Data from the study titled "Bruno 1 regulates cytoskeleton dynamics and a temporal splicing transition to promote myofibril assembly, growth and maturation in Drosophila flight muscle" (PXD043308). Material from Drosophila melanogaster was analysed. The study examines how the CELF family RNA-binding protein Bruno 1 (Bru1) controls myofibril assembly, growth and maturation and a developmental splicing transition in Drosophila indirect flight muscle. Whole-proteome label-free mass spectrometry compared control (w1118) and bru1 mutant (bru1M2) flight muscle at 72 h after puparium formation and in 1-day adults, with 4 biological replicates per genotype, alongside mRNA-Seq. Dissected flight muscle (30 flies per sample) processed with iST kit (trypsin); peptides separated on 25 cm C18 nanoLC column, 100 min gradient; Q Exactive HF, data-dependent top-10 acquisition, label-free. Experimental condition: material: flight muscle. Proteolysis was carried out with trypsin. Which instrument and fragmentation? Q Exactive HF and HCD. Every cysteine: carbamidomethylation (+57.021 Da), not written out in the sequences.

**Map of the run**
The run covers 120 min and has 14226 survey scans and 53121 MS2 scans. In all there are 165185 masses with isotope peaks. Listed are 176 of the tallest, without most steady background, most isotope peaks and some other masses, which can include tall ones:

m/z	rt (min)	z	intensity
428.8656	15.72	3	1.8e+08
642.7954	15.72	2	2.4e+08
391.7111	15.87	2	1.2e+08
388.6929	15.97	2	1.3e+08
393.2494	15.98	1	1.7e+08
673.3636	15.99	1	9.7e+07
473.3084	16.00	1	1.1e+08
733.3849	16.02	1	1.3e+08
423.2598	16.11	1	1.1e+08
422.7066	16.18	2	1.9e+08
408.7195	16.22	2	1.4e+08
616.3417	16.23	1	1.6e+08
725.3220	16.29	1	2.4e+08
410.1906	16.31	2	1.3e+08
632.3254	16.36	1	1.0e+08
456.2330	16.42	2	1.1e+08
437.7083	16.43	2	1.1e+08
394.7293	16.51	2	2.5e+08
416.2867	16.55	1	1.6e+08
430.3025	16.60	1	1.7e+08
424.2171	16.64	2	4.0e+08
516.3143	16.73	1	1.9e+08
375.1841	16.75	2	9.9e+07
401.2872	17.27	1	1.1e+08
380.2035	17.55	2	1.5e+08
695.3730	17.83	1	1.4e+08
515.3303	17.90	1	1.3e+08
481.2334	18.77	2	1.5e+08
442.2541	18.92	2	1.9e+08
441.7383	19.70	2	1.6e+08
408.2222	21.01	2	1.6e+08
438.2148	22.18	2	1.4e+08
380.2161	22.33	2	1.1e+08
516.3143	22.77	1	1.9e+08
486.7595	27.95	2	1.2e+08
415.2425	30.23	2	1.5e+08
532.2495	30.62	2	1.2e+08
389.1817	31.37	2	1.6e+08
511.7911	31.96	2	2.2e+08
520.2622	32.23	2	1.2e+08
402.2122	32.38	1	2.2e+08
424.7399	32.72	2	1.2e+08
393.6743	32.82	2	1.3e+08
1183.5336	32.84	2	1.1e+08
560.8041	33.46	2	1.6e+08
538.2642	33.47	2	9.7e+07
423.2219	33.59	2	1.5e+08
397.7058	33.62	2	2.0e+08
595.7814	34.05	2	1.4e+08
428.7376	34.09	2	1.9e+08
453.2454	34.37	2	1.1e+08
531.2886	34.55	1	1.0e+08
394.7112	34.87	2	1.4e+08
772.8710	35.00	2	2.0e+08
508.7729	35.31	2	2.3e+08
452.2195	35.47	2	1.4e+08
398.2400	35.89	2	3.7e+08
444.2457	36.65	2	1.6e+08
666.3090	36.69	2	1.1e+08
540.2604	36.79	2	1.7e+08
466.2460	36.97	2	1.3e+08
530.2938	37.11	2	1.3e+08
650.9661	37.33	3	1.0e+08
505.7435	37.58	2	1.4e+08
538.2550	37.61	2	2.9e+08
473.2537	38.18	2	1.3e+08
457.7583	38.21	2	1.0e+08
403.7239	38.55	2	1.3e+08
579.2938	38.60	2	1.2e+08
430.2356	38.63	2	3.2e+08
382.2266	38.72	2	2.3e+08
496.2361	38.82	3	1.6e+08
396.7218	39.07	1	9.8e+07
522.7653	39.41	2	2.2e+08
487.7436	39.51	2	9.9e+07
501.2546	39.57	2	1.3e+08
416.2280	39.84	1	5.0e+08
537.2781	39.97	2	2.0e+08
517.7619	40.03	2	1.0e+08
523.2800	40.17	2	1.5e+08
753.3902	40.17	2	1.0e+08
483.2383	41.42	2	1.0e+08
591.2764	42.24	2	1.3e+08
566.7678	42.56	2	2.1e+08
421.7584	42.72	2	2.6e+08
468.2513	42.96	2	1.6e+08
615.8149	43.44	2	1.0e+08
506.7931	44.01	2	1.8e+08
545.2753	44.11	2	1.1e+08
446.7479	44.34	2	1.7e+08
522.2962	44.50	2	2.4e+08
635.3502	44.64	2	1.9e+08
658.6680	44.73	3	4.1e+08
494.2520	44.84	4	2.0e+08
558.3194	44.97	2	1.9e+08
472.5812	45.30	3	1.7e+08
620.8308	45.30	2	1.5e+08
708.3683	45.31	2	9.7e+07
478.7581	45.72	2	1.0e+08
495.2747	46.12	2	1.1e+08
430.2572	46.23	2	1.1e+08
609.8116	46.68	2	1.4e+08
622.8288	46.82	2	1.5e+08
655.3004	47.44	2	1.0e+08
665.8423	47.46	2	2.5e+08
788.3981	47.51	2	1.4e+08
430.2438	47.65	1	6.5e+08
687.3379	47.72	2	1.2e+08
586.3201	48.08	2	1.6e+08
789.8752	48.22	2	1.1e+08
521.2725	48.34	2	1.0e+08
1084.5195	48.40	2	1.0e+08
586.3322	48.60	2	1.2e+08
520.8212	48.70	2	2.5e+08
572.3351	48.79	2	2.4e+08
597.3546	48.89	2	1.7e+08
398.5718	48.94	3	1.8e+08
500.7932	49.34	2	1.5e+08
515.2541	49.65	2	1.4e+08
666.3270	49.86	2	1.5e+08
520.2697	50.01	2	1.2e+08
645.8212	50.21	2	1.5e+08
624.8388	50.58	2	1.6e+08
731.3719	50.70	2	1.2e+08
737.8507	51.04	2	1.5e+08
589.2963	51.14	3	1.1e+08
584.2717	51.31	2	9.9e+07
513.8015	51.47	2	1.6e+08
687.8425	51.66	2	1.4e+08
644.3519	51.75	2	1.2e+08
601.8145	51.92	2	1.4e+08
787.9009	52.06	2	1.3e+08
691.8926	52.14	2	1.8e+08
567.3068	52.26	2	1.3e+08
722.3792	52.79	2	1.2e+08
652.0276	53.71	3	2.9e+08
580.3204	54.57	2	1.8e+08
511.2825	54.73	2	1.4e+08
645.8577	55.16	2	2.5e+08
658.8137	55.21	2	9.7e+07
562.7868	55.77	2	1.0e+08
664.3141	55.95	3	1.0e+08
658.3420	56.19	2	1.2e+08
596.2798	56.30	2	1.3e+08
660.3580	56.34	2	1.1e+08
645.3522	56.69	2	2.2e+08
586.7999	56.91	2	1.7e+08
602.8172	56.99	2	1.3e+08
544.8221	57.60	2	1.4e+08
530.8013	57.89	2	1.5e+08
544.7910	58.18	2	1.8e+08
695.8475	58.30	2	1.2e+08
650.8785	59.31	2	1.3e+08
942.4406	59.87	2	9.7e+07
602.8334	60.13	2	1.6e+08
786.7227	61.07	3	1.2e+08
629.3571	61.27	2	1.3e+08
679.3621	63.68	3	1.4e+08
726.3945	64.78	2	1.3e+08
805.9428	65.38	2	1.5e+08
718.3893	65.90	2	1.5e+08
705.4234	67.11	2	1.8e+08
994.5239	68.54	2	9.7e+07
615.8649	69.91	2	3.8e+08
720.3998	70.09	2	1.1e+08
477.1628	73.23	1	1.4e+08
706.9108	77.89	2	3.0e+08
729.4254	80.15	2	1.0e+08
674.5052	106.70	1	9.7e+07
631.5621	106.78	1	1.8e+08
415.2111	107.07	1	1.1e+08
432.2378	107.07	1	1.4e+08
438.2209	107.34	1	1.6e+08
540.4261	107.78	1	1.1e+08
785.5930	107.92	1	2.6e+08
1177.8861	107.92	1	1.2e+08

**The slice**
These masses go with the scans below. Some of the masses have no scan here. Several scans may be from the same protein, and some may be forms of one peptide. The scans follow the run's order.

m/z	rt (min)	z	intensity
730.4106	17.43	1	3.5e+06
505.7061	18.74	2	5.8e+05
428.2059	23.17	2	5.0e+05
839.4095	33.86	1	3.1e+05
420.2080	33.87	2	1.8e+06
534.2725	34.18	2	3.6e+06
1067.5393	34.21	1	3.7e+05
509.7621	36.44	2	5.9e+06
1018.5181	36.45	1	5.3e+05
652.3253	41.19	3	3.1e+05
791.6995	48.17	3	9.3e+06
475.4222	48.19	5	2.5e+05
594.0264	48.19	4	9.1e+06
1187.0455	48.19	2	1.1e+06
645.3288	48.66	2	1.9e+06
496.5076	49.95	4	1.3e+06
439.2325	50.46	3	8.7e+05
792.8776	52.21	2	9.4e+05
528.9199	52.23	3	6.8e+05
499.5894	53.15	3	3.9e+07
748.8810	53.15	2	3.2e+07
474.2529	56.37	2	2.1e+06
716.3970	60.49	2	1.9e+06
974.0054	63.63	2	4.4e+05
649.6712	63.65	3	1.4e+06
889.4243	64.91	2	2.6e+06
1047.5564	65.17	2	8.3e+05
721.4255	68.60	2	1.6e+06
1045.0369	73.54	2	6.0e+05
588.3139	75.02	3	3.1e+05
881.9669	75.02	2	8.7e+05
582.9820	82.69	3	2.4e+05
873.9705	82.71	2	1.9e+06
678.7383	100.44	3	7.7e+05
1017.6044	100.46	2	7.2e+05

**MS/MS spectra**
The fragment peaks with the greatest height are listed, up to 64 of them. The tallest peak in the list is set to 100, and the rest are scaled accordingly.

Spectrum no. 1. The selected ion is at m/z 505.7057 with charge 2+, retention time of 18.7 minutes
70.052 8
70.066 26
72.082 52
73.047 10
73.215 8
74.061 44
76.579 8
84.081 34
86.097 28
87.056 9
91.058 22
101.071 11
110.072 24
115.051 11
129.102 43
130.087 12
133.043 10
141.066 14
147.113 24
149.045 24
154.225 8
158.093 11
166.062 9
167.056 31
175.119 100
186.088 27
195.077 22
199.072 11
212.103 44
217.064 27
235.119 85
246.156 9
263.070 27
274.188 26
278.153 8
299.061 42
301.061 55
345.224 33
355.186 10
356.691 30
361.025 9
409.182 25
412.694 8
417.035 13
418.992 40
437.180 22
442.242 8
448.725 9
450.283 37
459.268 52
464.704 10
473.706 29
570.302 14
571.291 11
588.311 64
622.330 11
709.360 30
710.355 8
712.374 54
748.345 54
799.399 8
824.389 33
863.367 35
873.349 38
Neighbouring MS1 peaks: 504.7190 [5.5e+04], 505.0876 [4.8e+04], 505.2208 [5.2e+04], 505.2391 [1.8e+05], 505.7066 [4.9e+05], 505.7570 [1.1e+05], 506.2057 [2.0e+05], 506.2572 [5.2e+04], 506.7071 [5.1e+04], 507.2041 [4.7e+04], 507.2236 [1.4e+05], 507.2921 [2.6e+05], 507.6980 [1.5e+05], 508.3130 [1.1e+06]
Possible sequences:
* M[Oxidation]DCENAVR: 0.99
Annotated peaks:
| m/z | ion |
|---|---|
| 175.119 | y1 |
| 274.188 | y2 |
| 345.224 | y3 |
| 459.268 | y4 |
| 588.311 | y5 |
| 748.345 | y6 |
| 863.367 | y7 |
| 263.070 | b2 |
| 158.093 | y1-NH3 |
| 442.242 | y4-NH3 |
| 570.302 | y5-H2O |
| 199.072 | b2-CH4SO |
| 473.706 | precursor-CH4SO++ |
| 72.082 | Imm-V |
| 87.056 | Imm-N |
| 133.043 | Imm-C(cam) |

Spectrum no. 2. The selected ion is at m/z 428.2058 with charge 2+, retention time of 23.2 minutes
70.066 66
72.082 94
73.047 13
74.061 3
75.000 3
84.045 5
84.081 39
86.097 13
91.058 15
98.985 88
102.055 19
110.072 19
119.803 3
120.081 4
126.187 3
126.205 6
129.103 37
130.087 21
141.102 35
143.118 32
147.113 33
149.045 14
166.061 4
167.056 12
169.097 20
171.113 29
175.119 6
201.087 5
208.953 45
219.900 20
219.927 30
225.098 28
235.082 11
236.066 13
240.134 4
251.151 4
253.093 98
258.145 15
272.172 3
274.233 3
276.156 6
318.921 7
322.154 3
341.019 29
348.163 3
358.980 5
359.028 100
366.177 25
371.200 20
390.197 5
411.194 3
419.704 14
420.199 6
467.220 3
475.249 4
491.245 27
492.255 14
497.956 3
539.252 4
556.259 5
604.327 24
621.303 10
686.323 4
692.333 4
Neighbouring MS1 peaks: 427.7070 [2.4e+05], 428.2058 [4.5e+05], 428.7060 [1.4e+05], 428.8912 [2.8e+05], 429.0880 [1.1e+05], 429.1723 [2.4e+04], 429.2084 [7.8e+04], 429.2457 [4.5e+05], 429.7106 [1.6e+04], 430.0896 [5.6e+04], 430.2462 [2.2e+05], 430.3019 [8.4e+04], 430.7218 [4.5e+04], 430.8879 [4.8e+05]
Possible sequences:
* VAEYAM[Oxidation]R: 0.90
Annotated peaks:
| m/z | ion |
|---|---|
| 175.119 | y1 |
| 322.154 | y2 |
| 556.259 | y4 |
| 171.113 | b2 |
| 492.255 | y4-CH4SO |
| 621.303 | y5-CH4SO |
| 692.333 | y6-CH4SO |
| 143.118 | a2 |
| 72.082 | Imm-V |
| 84.045 | Imm-E-H2O |
| 102.055 | Imm-E |

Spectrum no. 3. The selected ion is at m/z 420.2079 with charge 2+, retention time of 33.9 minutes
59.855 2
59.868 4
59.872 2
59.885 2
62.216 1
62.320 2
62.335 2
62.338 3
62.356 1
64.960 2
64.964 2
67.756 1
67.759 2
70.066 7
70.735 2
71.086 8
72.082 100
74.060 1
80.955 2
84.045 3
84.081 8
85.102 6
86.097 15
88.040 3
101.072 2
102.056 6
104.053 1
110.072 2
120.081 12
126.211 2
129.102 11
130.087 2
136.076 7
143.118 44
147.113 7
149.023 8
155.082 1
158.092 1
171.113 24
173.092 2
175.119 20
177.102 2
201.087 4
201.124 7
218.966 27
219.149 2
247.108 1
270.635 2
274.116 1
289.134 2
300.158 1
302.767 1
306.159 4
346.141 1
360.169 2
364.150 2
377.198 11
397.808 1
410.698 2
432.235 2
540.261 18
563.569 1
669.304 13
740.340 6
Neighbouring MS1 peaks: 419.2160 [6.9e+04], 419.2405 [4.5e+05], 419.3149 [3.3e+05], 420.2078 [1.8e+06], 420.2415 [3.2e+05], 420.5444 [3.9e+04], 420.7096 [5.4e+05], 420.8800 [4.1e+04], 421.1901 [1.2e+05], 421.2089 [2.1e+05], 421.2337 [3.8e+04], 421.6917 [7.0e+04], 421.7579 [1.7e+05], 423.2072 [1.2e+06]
Against scan 2, the neutral mass is about 16.00 Da lighter. The peaks in common include scan 2's b2 and y1. Shifted by that mass: scan 2's y2 to 306.159, y4 to 540.261.
Possible sequences:
* VAEYAMR: 0.99
Annotated peaks:
| m/z | ion |
|---|---|
| 175.119 | y1 |
| 306.159 | y2 |
| 377.198 | y3 |
| 540.261 | y4 |
| 270.635 | y4++ |
| 669.304 | y5 |
| 740.340 | y6 |
| 171.113 | b2 |
| 300.158 | b3 |
| 158.092 | y1-NH3 |
| 289.134 | y2-NH3 |
| 360.169 | y3-NH3 |
| 143.118 | a2 |
| 173.092 | int(AE-CO) |
| 201.087 | int(AE) |
| 346.141 | int(AEY-H2O) |
| 364.150 | int(AEY) |
| 72.082 | Imm-V |
| 84.045 | Imm-E-H2O |
| 102.056 | Imm-E |
| 104.053 | Imm-M |
| 136.076 | Imm-Y |

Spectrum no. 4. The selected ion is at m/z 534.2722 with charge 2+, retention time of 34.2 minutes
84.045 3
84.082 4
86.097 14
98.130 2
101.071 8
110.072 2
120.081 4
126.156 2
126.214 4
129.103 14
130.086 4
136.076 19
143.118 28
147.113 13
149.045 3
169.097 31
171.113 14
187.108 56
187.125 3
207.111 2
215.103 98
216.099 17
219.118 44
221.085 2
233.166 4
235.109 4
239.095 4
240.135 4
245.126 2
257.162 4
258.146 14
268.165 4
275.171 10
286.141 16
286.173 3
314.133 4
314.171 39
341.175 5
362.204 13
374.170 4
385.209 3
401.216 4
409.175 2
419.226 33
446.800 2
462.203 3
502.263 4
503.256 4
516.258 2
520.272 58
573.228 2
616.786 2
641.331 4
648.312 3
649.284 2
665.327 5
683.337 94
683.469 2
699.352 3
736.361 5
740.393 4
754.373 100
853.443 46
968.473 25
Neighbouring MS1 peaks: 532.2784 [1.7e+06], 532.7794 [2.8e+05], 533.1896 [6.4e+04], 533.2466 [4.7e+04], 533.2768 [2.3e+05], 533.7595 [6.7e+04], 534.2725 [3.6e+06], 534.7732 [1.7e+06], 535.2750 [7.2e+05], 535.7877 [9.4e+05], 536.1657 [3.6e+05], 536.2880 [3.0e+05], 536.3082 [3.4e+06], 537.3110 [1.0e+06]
Possible sequences:
* VDVAYTGSQK: 0.99
Annotated peaks:
| m/z | ion |
|---|---|
| 147.113 | y1 |
| 275.171 | y2 |
| 362.204 | y3 |
| 419.226 | y4 |
| 520.272 | y5 |
| 683.337 | y6 |
| 754.373 | y7 |
| 853.443 | y8 |
| 968.473 | y9 |
| 215.103 | b2 |
| 314.171 | b3 |
| 385.209 | b4 |
| 129.103 | y1-H2O |
| 130.086 | y1-NH3 |
| 257.162 | y2-H2O |
| 258.146 | y2-NH3 |
| 401.216 | y4-H2O |
| 502.263 | y5-H2O |
| 665.327 | y6-H2O |
| 736.361 | y7-H2O |
| 187.108 | a2 |
| 286.173 | a3 |
| 143.118 | int(VA-CO) |
| 171.113 | int(VA) |
| 216.099 | int(SQ) |
| 235.109 | int(AY) |
| 286.141 | int(DVA) |
| 374.170 | int(TGSQ) |
| 409.175 | int(YTGS) |
| 84.045 | Imm-Q-NH3 |
| 84.082 | Imm-K-NH3 |
| 101.071 | Imm-Q |
| 136.076 | Imm-Y |

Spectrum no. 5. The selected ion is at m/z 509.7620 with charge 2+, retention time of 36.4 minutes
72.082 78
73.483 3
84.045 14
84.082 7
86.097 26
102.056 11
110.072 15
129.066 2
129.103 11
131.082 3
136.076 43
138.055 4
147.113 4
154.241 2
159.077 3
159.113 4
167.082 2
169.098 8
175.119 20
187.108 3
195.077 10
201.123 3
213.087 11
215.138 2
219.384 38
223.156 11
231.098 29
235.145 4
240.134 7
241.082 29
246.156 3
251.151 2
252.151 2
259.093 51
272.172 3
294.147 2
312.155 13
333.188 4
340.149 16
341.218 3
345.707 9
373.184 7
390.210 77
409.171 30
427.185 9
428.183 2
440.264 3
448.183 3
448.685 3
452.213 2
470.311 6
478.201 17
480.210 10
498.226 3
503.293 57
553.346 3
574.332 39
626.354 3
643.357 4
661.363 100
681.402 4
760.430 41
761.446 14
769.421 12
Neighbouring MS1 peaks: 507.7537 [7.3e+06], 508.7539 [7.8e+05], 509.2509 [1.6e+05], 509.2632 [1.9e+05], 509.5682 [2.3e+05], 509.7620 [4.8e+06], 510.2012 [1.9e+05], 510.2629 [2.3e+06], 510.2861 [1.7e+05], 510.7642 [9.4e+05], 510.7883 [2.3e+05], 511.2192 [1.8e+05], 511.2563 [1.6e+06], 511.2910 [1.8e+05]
Possible sequences:
* EEVSALGSAR: 0.99
Annotated peaks:
| m/z | ion |
|---|---|
| 175.119 | y1 |
| 246.156 | y2 |
| 333.188 | y3 |
| 390.210 | y4 |
| 503.293 | y5 |
| 252.151 | y5++ |
| 574.332 | y6 |
| 661.363 | y7 |
| 760.430 | y8 |
| 259.093 | b2 |
| 373.184 | y4-NH3 |
| 643.357 | y7-H2O |
| 241.082 | b2-H2O |
| 340.149 | b3-H2O |
| 427.185 | b4-H2O |
| 102.056 | a1 |
| 231.098 | a2 |
| 131.082 | int(SA-CO) |
| 159.077 | int(SA) |
| 159.113 | int(VS-CO) |
| 169.098 | int(VS-H2O) |
| 187.108 | int(VS) |
| 72.082 | Imm-V |
| 84.045 | Imm-E-H2O |
| 86.097 | Imm-L/I |

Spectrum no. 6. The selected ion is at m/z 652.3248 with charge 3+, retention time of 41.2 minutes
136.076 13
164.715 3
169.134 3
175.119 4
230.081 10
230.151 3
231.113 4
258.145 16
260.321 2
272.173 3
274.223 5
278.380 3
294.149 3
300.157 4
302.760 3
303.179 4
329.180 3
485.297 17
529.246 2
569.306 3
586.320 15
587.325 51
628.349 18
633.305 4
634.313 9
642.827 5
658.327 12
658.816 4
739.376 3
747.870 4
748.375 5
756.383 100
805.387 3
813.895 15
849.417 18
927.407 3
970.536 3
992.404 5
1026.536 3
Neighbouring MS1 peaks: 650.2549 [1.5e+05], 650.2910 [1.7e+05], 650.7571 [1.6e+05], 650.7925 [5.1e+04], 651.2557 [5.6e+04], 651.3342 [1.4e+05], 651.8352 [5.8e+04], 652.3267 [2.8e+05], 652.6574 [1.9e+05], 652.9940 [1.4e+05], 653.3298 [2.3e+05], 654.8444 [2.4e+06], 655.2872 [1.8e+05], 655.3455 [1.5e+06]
Possible sequences:
* SGIADPVTNGGTSTPDGRPR: 0.90
Annotated peaks:
| m/z | ion |
|---|---|
| 175.119 | y1 |
| 272.173 | y2 |
| 485.297 | y4 |
| 658.327 | y13++ |
| 756.383 | y15++ |
| 813.895 | y16++ |
| 849.417 | y17++ |
| 258.145 | b3 |
| 329.180 | b4 |
| 747.870 | y15-NH3++ |
| 805.387 | y16-NH3++ |
| 230.151 | a3 |
| 300.157 | int(IAD) |
| 748.375 | y15-NH3++ isotope |

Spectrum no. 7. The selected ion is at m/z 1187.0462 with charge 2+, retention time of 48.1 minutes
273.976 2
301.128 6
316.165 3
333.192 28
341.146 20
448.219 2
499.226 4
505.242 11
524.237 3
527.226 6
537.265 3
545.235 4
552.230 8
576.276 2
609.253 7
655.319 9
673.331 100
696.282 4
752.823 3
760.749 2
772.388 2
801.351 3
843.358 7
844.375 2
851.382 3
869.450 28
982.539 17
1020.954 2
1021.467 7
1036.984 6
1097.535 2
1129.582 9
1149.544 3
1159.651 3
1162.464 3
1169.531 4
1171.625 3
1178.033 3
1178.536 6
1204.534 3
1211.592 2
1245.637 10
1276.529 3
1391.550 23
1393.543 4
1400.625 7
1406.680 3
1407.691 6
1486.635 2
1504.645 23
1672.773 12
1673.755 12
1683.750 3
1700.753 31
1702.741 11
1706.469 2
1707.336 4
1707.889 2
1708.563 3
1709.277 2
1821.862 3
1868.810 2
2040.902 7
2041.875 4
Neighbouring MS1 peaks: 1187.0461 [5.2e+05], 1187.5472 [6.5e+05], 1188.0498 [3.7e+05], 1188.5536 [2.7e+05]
Possible sequences:
* YHGGHGPHSTMNDLPVPAGDWK: 0.99
Annotated peaks:
| m/z | ion |
|---|---|
| 333.192 | y2 |
| 448.219 | y3 |
| 505.242 | y4 |
| 576.276 | y5 |
| 673.331 | y6 |
| 772.388 | y7 |
| 869.450 | y8 |
| 982.539 | y9 |
| 1211.592 | y11 |
| 1821.862 | y17 |
| 1036.984 | y20++ |
| 301.128 | b2 |
| 552.230 | b5 |
| 609.253 | b6 |
| 843.358 | b8 |
| 1276.529 | b12 |
| 1391.550 | b13 |
| 696.282 | b13++ |
| 1504.645 | b14 |
| 752.823 | b14++ |
| 801.351 | b15++ |
| 1700.753 | b16 |
| 2040.902 | b20 |
| 1020.954 | b20++ |
| 316.165 | y2-NH3 |
| 655.319 | y6-H2O |
| 1486.635 | b14-H2O |
| 1683.750 | b16-NH3 |
| 524.237 | a5 |
| 1672.773 | a16 |
| 1178.033 | precursor-H2O++ |
| 1178.536 | precursor-NH3++ |
| 341.146 | int(PAGD) |
| 527.226 | int(PAGDW) |
| 537.265 | int(PVPAGD) |

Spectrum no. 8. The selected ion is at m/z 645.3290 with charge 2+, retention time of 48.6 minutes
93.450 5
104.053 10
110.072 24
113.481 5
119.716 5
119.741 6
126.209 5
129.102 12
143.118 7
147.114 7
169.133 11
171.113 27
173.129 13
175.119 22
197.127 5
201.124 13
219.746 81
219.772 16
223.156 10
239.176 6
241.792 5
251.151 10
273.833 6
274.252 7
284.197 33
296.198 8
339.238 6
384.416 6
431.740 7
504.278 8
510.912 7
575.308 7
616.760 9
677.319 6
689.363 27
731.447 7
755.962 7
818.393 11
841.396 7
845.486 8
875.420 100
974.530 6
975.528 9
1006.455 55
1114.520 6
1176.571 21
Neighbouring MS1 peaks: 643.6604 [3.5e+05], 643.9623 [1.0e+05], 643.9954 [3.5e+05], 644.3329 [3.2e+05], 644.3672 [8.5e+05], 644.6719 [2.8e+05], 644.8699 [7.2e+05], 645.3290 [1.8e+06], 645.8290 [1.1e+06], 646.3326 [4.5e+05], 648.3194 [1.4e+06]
Possible sequences:
* IGLMGENATVER: 0.99
Annotated peaks:
| m/z | ion |
|---|---|
| 175.119 | y1 |
| 504.278 | y4 |
| 575.308 | y5 |
| 689.363 | y6 |
| 818.393 | y7 |
| 875.420 | y8 |
| 1006.455 | y9 |
| 1176.571 | y11 |
| 171.113 | b2 |
| 284.197 | b3 |
| 143.118 | a2 |
| 173.129 | int(TV-CO) |
| 201.124 | int(TV) |
| 104.053 | Imm-M |

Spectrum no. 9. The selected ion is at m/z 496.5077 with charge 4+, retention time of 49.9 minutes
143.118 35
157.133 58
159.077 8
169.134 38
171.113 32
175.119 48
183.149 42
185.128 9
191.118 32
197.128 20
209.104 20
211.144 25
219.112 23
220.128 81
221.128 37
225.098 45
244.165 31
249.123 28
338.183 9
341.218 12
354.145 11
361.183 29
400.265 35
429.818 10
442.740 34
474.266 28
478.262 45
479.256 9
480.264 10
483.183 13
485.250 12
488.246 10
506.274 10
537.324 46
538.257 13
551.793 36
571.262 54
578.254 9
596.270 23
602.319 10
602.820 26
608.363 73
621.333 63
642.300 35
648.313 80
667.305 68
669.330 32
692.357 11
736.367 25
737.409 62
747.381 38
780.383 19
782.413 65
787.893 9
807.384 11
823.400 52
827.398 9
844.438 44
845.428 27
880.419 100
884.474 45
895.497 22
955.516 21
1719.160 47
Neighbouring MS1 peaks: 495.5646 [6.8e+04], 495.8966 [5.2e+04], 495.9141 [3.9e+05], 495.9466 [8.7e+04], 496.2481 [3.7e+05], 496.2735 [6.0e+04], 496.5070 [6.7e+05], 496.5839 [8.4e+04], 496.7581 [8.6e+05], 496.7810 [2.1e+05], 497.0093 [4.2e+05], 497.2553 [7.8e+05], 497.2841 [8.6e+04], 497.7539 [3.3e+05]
Possible sequences:
* ALSHEEITFAFEAHRPK: 0.99
Annotated peaks:
| m/z | ion |
|---|---|
| 244.165 | y2 |
| 400.265 | y3 |
| 537.324 | y4 |
| 608.363 | y5 |
| 737.409 | y6 |
| 884.474 | y7 |
| 442.740 | y7++ |
| 955.516 | y8 |
| 478.262 | y8++ |
| 551.793 | y9++ |
| 602.319 | y10++ |
| 787.893 | y13++ |
| 185.128 | b2 |
| 538.257 | b5 |
| 667.305 | b6 |
| 780.383 | b7 |
| 157.133 | a2 |
| 338.183 | int(LSH) |
| 483.183 | int(SHEE) |

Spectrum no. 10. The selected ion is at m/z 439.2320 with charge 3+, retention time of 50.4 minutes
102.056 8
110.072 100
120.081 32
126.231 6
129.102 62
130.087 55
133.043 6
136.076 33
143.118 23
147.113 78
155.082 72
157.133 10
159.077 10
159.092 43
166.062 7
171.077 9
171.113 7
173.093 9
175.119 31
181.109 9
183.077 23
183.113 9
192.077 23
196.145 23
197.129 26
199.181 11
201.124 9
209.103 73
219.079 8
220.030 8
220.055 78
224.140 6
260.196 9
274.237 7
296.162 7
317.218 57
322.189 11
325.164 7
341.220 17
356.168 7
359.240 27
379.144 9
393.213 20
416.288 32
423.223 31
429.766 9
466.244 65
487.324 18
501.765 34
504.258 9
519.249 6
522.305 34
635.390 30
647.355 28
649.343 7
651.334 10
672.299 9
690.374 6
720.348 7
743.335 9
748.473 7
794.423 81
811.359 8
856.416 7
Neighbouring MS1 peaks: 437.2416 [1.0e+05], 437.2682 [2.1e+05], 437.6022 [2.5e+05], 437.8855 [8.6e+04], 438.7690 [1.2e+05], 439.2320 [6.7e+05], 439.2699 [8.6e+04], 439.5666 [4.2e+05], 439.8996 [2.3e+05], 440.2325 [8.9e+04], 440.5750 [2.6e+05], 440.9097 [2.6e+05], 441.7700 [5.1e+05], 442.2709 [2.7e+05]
Possible sequences:
* EALAHFCAVGLK: 0.99
Annotated peaks:
| m/z | ion |
|---|---|
| 147.113 | y1 |
| 260.196 | y2 |
| 317.218 | y3 |
| 416.288 | y4 |
| 487.324 | y5 |
| 647.355 | y6 |
| 794.423 | y7 |
| 466.244 | y8++ |
| 501.765 | y9++ |
| 129.102 | y1-H2O |
| 130.087 | y1-NH3 |
| 183.077 | b2-H2O |
| 296.162 | b3-H2O |
| 504.258 | b5-H2O |
| 811.359 | b7-H2O |
| 102.056 | a1 |
| 173.093 | a2 |
| 143.118 | int(AV-CO) |
| 171.113 | int(AV) |
| 181.109 | int(AH-CO) |
| 209.103 | int(AH) |
| 322.189 | int(LAH) |
| 341.220 | int(AVGL) |
| 379.144 | int(FCA) |
| 110.072 | Imm-H |
| 120.081 | Imm-F |
| 133.043 | Imm-C(cam) |
Likely interfering peptide: QLLYAIR, 2+, precursor 438.77. Ions: y1 175.119, y3 359.240, y4 522.305, y5 635.390, y6 748.473

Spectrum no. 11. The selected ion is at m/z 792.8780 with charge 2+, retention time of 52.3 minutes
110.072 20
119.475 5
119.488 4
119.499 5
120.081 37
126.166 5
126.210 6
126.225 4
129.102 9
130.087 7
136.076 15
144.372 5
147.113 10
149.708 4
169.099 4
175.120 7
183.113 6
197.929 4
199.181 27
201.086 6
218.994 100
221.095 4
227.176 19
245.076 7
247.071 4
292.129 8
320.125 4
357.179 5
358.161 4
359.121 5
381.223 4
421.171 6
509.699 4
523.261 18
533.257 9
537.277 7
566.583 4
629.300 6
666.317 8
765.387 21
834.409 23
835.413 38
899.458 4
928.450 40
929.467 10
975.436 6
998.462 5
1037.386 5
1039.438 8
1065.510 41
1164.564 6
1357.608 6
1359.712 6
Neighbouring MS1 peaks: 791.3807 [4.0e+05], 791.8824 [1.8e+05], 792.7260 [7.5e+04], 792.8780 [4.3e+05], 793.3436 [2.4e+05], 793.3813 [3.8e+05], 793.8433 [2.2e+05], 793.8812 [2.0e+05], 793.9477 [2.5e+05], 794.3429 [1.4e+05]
Possible sequences:
* YGAEVHYVEASFGR: 0.99
Annotated peaks:
| m/z | ion |
|---|---|
| 175.120 | y1 |
| 537.277 | y5 |
| 666.317 | y6 |
| 765.387 | y7 |
| 928.450 | y8 |
| 1065.510 | y9 |
| 533.257 | y9++ |
| 1164.564 | y10 |
| 221.095 | b2 |
| 292.129 | b3 |
| 421.171 | b4 |
| 357.179 | int(GAEV) |
| 110.072 | Imm-H |
| 120.081 | Imm-F |
| 136.076 | Imm-Y |

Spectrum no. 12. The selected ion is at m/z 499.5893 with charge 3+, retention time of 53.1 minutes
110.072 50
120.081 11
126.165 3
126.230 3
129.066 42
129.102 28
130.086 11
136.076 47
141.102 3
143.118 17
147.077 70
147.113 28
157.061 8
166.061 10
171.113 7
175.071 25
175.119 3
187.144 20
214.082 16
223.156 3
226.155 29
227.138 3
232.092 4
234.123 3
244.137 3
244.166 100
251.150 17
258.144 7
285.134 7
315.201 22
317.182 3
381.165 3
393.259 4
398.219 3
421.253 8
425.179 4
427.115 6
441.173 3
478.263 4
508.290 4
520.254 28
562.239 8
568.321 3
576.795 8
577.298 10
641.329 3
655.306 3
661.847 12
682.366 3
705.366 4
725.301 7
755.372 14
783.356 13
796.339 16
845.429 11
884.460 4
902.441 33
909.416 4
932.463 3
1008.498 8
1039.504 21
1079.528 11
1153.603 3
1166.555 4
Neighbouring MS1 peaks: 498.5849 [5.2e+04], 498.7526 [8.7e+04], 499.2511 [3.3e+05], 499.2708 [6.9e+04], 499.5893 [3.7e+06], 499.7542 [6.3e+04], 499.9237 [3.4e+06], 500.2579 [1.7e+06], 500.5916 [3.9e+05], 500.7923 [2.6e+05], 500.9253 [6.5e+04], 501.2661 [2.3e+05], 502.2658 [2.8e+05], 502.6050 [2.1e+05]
Possible sequences:
* SSGIIHFNYYAPK: 0.99
Annotated peaks:
| m/z | ion |
|---|---|
| 147.113 | y1 |
| 244.166 | y2 |
| 315.201 | y3 |
| 478.263 | y4 |
| 641.329 | y5 |
| 755.372 | y6 |
| 902.441 | y7 |
| 1039.504 | y8 |
| 520.254 | y8++ |
| 576.795 | y9++ |
| 661.847 | y11++ |
| 705.366 | y12++ |
| 175.071 | b2 |
| 232.092 | b3 |
| 129.102 | y1-H2O |
| 130.086 | y1-NH3 |
| 226.155 | y2-H2O |
| 227.138 | y2-NH3 |
| 157.061 | b2-H2O |
| 214.082 | b3-H2O |
| 147.077 | a2 |
| 143.118 | int(GI-CO) |
| 171.113 | int(GI) |
| 223.156 | int(IH-CO) |
| 251.150 | int(IH) |
| 258.144 | int(SGI) |
| 285.134 | int(HF) |
| 398.219 | int(IHF) |
| 421.253 | int(GIIH) |
| 425.179 | int(FNY) |
| 441.173 | int(NYY) |
| 562.239 | int(HFNY) |
| 110.072 | Imm-H |
| 120.081 | Imm-F |
| 136.076 | Imm-Y |
| 577.298 | y9++ isotope |

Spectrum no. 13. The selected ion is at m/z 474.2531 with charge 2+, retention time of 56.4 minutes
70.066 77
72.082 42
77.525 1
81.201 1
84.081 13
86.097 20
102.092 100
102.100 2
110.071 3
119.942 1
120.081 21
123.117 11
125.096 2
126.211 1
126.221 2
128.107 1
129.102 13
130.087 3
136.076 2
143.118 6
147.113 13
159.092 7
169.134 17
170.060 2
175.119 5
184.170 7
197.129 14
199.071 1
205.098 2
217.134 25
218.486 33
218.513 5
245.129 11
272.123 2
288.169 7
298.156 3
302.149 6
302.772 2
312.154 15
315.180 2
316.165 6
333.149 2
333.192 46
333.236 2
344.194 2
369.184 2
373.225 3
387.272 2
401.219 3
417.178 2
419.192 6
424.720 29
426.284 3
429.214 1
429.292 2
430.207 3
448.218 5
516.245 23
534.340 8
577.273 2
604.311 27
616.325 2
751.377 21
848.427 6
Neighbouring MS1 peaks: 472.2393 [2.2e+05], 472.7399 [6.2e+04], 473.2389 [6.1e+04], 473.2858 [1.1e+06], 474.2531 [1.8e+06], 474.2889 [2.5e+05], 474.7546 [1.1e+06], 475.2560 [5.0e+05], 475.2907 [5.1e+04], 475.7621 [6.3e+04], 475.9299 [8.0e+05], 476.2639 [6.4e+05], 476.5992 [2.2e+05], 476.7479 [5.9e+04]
Possible sequences:
* VPFGVDWK: 0.99
Annotated peaks:
| m/z | ion |
|---|---|
| 147.113 | y1 |
| 333.192 | y2 |
| 448.218 | y3 |
| 604.311 | y5 |
| 751.377 | y6 |
| 848.427 | y7 |
| 424.720 | y7++ |
| 197.129 | b2 |
| 344.194 | b3 |
| 401.219 | b4 |
| 129.102 | y1-H2O |
| 130.087 | y1-NH3 |
| 315.180 | y2-H2O |
| 316.165 | y2-NH3 |
| 430.207 | y3-H2O |
| 169.134 | a2 |
| 373.225 | a4 |
| 205.098 | int(FG) |
| 217.134 | int(PF-CO) |
| 245.129 | int(PF) |
| 272.123 | int(GVD) |
| 302.149 | int(PFG) |
| 419.192 | int(FGVD) |
| 516.245 | int(PFGVD) |
| 70.066 | Imm-P |
| 72.082 | Imm-V |
| 84.081 | Imm-K-NH3 |
| 120.081 | Imm-F |
| 159.092 | Imm-W |

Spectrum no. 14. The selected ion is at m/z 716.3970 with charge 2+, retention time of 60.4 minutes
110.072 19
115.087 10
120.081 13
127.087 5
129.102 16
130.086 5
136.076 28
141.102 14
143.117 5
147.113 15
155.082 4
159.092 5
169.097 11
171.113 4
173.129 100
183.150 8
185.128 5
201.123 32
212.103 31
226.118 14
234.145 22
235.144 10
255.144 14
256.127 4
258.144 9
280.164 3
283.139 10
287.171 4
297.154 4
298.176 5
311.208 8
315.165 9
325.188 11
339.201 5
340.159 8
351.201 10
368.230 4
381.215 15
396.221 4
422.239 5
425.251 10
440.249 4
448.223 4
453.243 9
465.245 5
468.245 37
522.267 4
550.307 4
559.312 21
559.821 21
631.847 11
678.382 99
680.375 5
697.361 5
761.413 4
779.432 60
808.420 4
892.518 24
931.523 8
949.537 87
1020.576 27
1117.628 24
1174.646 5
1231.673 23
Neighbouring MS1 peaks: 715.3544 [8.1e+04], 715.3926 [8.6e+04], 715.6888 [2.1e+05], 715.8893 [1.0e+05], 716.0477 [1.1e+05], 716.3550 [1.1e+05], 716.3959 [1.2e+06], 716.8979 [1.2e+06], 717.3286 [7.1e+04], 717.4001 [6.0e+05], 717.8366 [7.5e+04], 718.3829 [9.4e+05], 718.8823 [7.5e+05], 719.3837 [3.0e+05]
Possible sequences:
* SLGGPAGLTPISFSK: 0.99
Annotated peaks:
| m/z | ion |
|---|---|
| 147.113 | y1 |
| 234.145 | y2 |
| 381.215 | y3 |
| 468.245 | y4 |
| 678.382 | y6 |
| 779.432 | y7 |
| 892.518 | y8 |
| 949.537 | y9 |
| 1020.576 | y10 |
| 1117.628 | y11 |
| 559.312 | y11++ |
| 1174.646 | y12 |
| 1231.673 | y13 |
| 201.123 | b2 |
| 258.144 | b3 |
| 315.165 | b4 |
| 129.102 | y1-H2O |
| 130.086 | y1-NH3 |
| 761.413 | y7-H2O |
| 931.523 | y9-H2O |
| 550.307 | y11-H2O++ |
| 297.154 | b4-H2O |
| 465.245 | b6-H2O |
| 522.267 | b7-H2O |
| 173.129 | a2 |
| 287.171 | a4 |
| 127.087 | int(GP-CO) |
| 141.102 | int(PA-CO) |
| 143.117 | int(LG-CO) |
| 155.082 | int(GP) |
| 169.097 | int(PA) |
| 171.113 | int(LG) |
| 212.103 | int(GGP) |
| 226.118 | int(GPA) |
| 280.164 | int(PIS-H2O) |
| 283.139 | int(GGPA) |
| 298.176 | int(PIS) |
| 325.188 | int(LGGP) |
| 339.201 | int(PAGL) |
| 440.249 | int(PAGLT) |
| 120.081 | Imm-F |

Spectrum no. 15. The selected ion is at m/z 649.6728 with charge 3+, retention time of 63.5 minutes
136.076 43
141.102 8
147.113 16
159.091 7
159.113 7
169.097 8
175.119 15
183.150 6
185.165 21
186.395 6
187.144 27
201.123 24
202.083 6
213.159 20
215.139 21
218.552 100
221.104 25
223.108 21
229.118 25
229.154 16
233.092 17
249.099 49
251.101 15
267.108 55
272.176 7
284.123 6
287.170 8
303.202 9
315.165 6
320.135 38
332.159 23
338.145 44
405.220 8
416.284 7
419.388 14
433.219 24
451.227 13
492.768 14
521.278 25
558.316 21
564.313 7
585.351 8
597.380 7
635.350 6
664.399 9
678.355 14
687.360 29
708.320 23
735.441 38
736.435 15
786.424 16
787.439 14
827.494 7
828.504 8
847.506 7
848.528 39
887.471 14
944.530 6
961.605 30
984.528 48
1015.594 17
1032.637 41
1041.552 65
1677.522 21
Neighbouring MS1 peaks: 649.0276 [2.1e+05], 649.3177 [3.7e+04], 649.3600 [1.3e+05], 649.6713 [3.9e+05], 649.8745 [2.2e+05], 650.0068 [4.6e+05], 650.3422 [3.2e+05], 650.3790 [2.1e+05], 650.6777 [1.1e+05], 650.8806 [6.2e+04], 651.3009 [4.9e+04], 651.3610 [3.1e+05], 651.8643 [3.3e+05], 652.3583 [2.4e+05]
Possible sequences:
* YSVEISGGLGPTVEHVFR: 0.99
Annotated peaks:
| m/z | ion |
|---|---|
| 175.119 | y1 |
| 558.316 | y4 |
| 687.360 | y5 |
| 786.424 | y6 |
| 887.471 | y7 |
| 984.528 | y8 |
| 492.768 | y8++ |
| 1041.552 | y9 |
| 521.278 | y9++ |
| 678.355 | y13++ |
| 251.101 | b2 |
| 233.092 | b2-H2O |
| 332.159 | b3-H2O |
| 223.108 | a2 |
| 202.083 | int(SGG) |
| 315.165 | int(ISGG) |
| 136.076 | Imm-Y |

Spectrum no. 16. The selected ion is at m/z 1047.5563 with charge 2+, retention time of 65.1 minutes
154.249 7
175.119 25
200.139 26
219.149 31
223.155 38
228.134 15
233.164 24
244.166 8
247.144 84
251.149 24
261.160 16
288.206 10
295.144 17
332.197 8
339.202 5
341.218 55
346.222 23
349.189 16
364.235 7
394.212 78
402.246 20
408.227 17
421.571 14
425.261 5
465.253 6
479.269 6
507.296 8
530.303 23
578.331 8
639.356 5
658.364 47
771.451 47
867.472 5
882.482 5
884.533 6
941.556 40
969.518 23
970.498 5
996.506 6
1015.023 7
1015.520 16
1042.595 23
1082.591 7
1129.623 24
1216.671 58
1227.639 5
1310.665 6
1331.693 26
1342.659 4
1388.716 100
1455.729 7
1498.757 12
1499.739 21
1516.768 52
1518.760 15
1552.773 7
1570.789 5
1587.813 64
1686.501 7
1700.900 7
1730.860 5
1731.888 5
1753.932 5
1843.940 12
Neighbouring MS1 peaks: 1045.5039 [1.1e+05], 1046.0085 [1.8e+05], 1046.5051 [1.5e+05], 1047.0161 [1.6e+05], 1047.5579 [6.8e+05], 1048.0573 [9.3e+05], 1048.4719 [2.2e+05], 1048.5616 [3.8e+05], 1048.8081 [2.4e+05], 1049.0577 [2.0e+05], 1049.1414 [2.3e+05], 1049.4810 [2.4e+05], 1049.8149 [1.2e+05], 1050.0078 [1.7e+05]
Possible sequences:
* VFFIAQGDSSTGIIQQNIR: 0.99
Annotated peaks:
| m/z | ion |
|---|---|
| 175.119 | y1 |
| 288.206 | y2 |
| 402.246 | y3 |
| 530.303 | y4 |
| 658.364 | y5 |
| 771.451 | y6 |
| 884.533 | y7 |
| 941.556 | y8 |
| 1042.595 | y9 |
| 1129.623 | y10 |
| 1216.671 | y11 |
| 1331.693 | y12 |
| 1388.716 | y13 |
| 1516.768 | y14 |
| 1587.813 | y15 |
| 1700.900 | y16 |
| 247.144 | b2 |
| 394.212 | b3 |
| 507.296 | b4 |
| 578.331 | b5 |
| 1498.757 | y14-H2O |
| 1499.739 | y14-NH3 |
| 1570.789 | y15-NH3 |
| 219.149 | a2 |
| 200.139 | int(NI-CO) |
| 228.134 | int(NI) |
| 233.164 | int(FI-CO) |
| 261.160 | int(FI) |
| 295.144 | int(FF) |
| 332.197 | int(FIA) |
| 408.227 | int(FFI) |
| 479.269 | int(FFIA) |

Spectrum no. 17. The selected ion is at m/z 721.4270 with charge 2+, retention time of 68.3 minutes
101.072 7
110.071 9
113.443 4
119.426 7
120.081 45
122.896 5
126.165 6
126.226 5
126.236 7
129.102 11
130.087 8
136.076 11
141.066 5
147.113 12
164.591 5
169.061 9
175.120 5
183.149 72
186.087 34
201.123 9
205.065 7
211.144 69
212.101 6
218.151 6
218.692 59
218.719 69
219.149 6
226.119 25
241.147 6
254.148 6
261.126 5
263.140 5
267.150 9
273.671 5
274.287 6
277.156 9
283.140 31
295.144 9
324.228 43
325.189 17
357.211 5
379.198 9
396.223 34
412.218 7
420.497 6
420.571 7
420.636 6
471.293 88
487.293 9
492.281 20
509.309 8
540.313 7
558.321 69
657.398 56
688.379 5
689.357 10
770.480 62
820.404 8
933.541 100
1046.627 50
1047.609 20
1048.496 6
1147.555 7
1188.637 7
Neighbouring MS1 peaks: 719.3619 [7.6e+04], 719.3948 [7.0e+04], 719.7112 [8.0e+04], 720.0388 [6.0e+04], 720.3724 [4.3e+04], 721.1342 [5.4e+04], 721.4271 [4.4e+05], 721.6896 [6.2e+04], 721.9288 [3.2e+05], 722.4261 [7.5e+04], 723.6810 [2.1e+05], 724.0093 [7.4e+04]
Possible sequences:
* ANPLLYLVSPQVK: 0.99
Annotated peaks:
| m/z | ion |
|---|---|
| 147.113 | y1 |
| 471.293 | y4 |
| 558.321 | y5 |
| 657.398 | y6 |
| 770.480 | y7 |
| 933.541 | y8 |
| 1046.627 | y9 |
| 186.087 | b2 |
| 283.140 | b3 |
| 396.223 | b4 |
| 509.309 | b5 |
| 129.102 | y1-H2O |
| 130.087 | y1-NH3 |
| 357.211 | y3-NH3 |
| 540.313 | y5-H2O |
| 169.061 | b2-NH3 |
| 379.198 | b4-NH3 |
| 492.281 | b5-NH3 |
| 183.149 | int(PL-CO) |
| 211.144 | int(PL) |
| 212.101 | int(NP) |
| 226.119 | int(PQ) |
| 277.156 | int(LY) |
| 324.228 | int(PLL) |
| 325.189 | int(NPL) |
| 412.218 | int(VSPQ) |
| 487.293 | int(PLLY) |
| 101.072 | Imm-Q |
| 136.076 | Imm-Y |

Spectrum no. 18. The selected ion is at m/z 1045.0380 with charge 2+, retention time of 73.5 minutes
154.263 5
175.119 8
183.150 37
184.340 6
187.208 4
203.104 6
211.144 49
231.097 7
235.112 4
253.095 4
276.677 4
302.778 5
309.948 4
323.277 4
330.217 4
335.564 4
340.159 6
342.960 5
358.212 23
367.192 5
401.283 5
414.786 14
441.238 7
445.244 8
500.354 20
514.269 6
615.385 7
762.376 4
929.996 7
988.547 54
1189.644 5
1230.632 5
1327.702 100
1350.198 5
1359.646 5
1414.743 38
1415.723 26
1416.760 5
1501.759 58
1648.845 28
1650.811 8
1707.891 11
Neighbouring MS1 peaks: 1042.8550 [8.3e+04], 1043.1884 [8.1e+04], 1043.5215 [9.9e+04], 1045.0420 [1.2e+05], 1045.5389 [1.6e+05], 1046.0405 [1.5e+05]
Possible sequences:
* TEPLFSSPNQPFEDVLLR: 0.99
Annotated peaks:
| m/z | ion |
|---|---|
| 175.119 | y1 |
| 401.283 | y3 |
| 500.354 | y4 |
| 615.385 | y5 |
| 988.547 | y8 |
| 1230.632 | y10 |
| 1327.702 | y11 |
| 1414.743 | y12 |
| 1501.759 | y13 |
| 1648.845 | y14 |
| 929.996 | y16++ |
| 231.097 | b2 |
| 441.238 | b4 |
| 762.376 | b7 |
| 203.104 | a2 |
| 183.150 | int(PL-CO) |
| 211.144 | int(PL) |
| 358.212 | int(PLF) |
| 445.244 | int(PLFS) |

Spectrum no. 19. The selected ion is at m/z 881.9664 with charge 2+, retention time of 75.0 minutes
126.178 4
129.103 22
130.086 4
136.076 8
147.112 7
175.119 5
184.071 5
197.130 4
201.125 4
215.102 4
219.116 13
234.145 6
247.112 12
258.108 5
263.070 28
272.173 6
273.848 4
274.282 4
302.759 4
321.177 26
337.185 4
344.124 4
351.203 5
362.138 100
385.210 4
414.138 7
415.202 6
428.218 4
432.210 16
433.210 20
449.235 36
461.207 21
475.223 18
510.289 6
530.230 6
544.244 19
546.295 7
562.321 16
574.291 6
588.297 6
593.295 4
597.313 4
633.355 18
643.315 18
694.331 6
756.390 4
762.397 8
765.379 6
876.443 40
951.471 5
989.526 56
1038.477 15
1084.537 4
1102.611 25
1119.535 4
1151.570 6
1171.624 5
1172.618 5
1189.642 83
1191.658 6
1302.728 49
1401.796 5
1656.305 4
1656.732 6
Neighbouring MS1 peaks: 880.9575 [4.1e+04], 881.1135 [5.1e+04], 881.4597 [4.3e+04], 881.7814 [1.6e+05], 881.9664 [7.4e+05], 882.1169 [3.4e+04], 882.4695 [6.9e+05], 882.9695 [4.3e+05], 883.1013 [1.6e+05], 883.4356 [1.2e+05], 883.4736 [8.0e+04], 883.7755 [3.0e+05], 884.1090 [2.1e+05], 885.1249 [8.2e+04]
Possible sequences:
* VDM[Oxidation]VLSILNEAIQSSK: 0.99
Annotated peaks:
| m/z | ion |
|---|---|
| 147.112 | y1 |
| 234.145 | y2 |
| 321.177 | y3 |
| 449.235 | y4 |
| 562.321 | y5 |
| 633.355 | y6 |
| 762.397 | y7 |
| 876.443 | y8 |
| 989.526 | y9 |
| 1102.611 | y10 |
| 1189.642 | y11 |
| 1302.728 | y12 |
| 1401.796 | y13 |
| 215.102 | b2 |
| 362.138 | b3 |
| 461.207 | b4 |
| 574.291 | b5 |
| 129.103 | y1-H2O |
| 130.086 | y1-NH3 |
| 432.210 | y4-NH3 |
| 1171.624 | y11-H2O |
| 1172.618 | y11-NH3 |
| 344.124 | b3-H2O |
| 510.289 | b5-CH4SO |
| 643.315 | b6-H2O |
| 756.390 | b7-H2O |
| 433.210 | a4 |
| 546.295 | a5 |
| 201.125 | int(LS) |
| 219.116 | int(M[Oxidation]V-CO) |
| 247.112 | int(M[Oxidation]V) |
| 263.070 | int(DM[Oxidation]) |
| 475.223 | int(DM[Oxidation]VL) |

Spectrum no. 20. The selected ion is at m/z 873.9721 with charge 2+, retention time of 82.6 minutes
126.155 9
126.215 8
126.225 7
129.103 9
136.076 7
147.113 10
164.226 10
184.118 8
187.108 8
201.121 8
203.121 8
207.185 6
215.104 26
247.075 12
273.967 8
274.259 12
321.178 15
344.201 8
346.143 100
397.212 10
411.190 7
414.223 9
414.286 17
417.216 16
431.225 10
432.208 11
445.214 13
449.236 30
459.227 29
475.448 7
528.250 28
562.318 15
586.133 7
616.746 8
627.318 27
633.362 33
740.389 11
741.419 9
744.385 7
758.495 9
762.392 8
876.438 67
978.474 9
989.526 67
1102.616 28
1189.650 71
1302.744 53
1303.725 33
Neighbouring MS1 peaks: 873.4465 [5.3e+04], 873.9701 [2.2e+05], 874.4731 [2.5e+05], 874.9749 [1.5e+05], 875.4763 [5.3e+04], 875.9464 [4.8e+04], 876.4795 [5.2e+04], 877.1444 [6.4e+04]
Compared with scan 19, the neutral mass is about 15.99 Da lighter. Recurring here: scan 19's y5, y6, y7, y8, y9, y10, y11 and y12. Shifted by that mass: that scan's b3 to 346.143, b4 to 445.214.
Possible sequences:
* VDMVLSILNEAIQSSK: 0.99
Annotated peaks:
| m/z | ion |
|---|---|
| 147.113 | y1 |
| 321.178 | y3 |
| 449.236 | y4 |
| 562.318 | y5 |
| 633.362 | y6 |
| 762.392 | y7 |
| 876.438 | y8 |
| 989.526 | y9 |
| 1102.616 | y10 |
| 1189.650 | y11 |
| 1302.744 | y12 |
| 215.104 | b2 |
| 346.143 | b3 |
| 445.214 | b4 |
| 129.103 | y1-H2O |
| 431.225 | y4-H2O |
| 432.208 | y4-NH3 |
| 744.385 | y7-H2O |
| 627.318 | b6-H2O |
| 740.389 | b7-H2O |
| 187.108 | a2 |
| 417.216 | a4 |
| 247.075 | int(DM) |
| 344.201 | int(MVL) |
| 459.227 | int(DMVL) |

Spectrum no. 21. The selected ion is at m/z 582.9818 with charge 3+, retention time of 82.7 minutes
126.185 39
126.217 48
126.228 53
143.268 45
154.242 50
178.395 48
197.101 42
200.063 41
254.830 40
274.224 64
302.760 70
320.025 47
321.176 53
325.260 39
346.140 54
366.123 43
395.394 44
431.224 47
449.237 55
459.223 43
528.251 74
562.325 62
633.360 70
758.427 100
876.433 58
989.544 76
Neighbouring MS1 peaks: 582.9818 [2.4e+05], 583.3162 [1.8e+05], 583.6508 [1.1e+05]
The same neutral mass as scan 20, at another charge and at about the same time. The peaks in common include scan 20's b3, y3, y4, y5, y6, y8 and y9.
Possible sequences:
* VDMVLSILNEAIQSSK: 0.90
Annotated peaks:
| m/z | ion |
|---|---|
| 321.176 | y3 |
| 449.237 | y4 |
| 562.325 | y5 |
| 633.360 | y6 |
| 876.433 | y8 |
| 989.544 | y9 |
| 346.140 | b3 |
| 431.224 | y4-H2O |

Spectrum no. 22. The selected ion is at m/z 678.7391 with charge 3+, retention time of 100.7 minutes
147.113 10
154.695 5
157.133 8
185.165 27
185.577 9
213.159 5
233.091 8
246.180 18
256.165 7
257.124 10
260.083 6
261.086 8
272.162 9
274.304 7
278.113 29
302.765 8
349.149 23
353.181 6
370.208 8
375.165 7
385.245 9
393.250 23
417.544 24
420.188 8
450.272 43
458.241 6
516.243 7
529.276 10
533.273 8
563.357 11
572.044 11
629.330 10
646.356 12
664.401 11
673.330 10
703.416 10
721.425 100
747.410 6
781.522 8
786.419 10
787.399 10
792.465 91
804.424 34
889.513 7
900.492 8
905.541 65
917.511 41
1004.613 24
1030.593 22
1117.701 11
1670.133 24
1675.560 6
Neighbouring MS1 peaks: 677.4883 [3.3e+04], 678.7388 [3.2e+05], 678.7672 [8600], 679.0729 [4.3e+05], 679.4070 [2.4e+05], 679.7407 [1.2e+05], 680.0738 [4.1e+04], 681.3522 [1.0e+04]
Possible sequences:
* YNAALITGILVLAGTIGFVK: 0.99
Annotated peaks:
| m/z | ion |
|---|---|
| 147.113 | y1 |
| 246.180 | y2 |
| 393.250 | y3 |
| 450.272 | y4 |
| 563.357 | y5 |
| 664.401 | y6 |
| 721.425 | y7 |
| 792.465 | y8 |
| 905.541 | y9 |
| 1004.613 | y10 |
| 1117.701 | y11 |
| 278.113 | b2 |
| 349.149 | b3 |
| 420.188 | b4 |
| 533.273 | b5 |
| 646.356 | b6 |
| 747.410 | b7 |
| 804.424 | b8 |
| 917.511 | b9 |
| 1030.593 | b10 |
| 703.416 | y7-H2O |
| 261.086 | b2-NH3 |
| 516.243 | b5-NH3 |
| 629.330 | b6-NH3 |
| 786.419 | b8-H2O |
| 787.399 | b8-NH3 |
| 900.492 | b9-NH3 |
| 889.513 | a9 |
| 185.165 | int(LV-CO) |
| 213.159 | int(LV) |
| 256.165 | int(AAL) |
| 257.124 | int(NAA) |
| 272.162 | int(ITG) |
| 370.208 | int(NAAL) |
| 385.245 | int(LITG) |

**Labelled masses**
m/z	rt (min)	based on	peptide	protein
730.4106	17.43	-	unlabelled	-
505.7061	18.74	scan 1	M[Oxidation]DCENAVR	Junctophilin (Q966S5)
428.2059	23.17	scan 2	VAEYAM[Oxidation]R	Agxt
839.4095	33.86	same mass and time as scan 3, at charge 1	VAEYAMR	Agxt
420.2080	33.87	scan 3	VAEYAMR	Agxt
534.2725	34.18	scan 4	VDVAYTGSQK	Agxt
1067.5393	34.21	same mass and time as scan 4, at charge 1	VDVAYTGSQK	Agxt
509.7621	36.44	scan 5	EEVSALGSAR	Junctophilin (Q966S5)
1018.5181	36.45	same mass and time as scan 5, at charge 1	EEVSALGSAR	Junctophilin (Q966S5)
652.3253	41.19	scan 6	SGIADPVTNGGTSTPDGRPR	Junctophilin (Q966S5)
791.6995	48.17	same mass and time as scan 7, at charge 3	YHGGHGPHSTMNDLPVPAGDWK	COX7B
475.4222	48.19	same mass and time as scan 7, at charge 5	YHGGHGPHSTMNDLPVPAGDWK	COX7B
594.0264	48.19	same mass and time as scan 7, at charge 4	YHGGHGPHSTMNDLPVPAGDWK	COX7B
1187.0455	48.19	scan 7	YHGGHGPHSTMNDLPVPAGDWK	COX7B
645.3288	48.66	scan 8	IGLMGENATVER	Agxt
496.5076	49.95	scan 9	ALSHEEITFAFEAHRPK	Agxt
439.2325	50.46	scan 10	EALAHFCAVGLK	Agxt
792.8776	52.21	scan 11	YGAEVHYVEASFGR	Agxt
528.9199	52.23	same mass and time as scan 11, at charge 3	YGAEVHYVEASFGR	Agxt
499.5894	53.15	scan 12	SSGIIHFNYYAPK	COX7B
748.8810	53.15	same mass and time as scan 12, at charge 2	SSGIIHFNYYAPK	COX7B
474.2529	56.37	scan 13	VPFGVDWK	Agxt
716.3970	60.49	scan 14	SLGGPAGLTPISFSK	Agxt
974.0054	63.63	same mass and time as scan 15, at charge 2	YSVEISGGLGPTVEHVFR	Agxt
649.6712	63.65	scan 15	YSVEISGGLGPTVEHVFR	Agxt
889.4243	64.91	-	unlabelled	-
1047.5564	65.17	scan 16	VFFIAQGDSSTGIIQQNIR	Agxt
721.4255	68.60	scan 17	ANPLLYLVSPQVK	Junctophilin (Q966S5)
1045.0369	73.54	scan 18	TEPLFSSPNQPFEDVLLR	Junctophilin (Q966S5)
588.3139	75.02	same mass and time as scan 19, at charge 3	VDM[Oxidation]VLSILNEAIQSSK	Agxt
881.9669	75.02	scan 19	VDM[Oxidation]VLSILNEAIQSSK	Agxt
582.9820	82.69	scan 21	VDMVLSILNEAIQSSK	Agxt
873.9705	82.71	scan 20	VDMVLSILNEAIQSSK	Agxt
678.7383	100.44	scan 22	YNAALITGILVLAGTIGFVK	COX7B
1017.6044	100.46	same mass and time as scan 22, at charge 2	YNAALITGILVLAGTIGFVK	COX7B

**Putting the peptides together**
- Scans 1, 5, 6, 17 and 18: 5 peptides of Junctophilin (jp, Q966S5). These scans cover residues 454-461, 820-839, 893-910, 989-998 and 1014-1026 of its 1054 residues.
- Scans 2, 3, 4, 8, 9, 10, 11, 13, 14, 15, 16, 19, 20 and 21: 11 peptides of Alanine--glyoxylate aminotransferase (Agxt, Q9W3Z3). These scans cover residues 114-163, 196-220, 270-281, 322-329, 331-337 and 339-384 of its 394 residues.
- Scans 7, 12 and 22: 3 peptides of RH19679p (COX7B, Q9VVG5). These scans cover residues 24-45 and 55-87 of its 90 residues.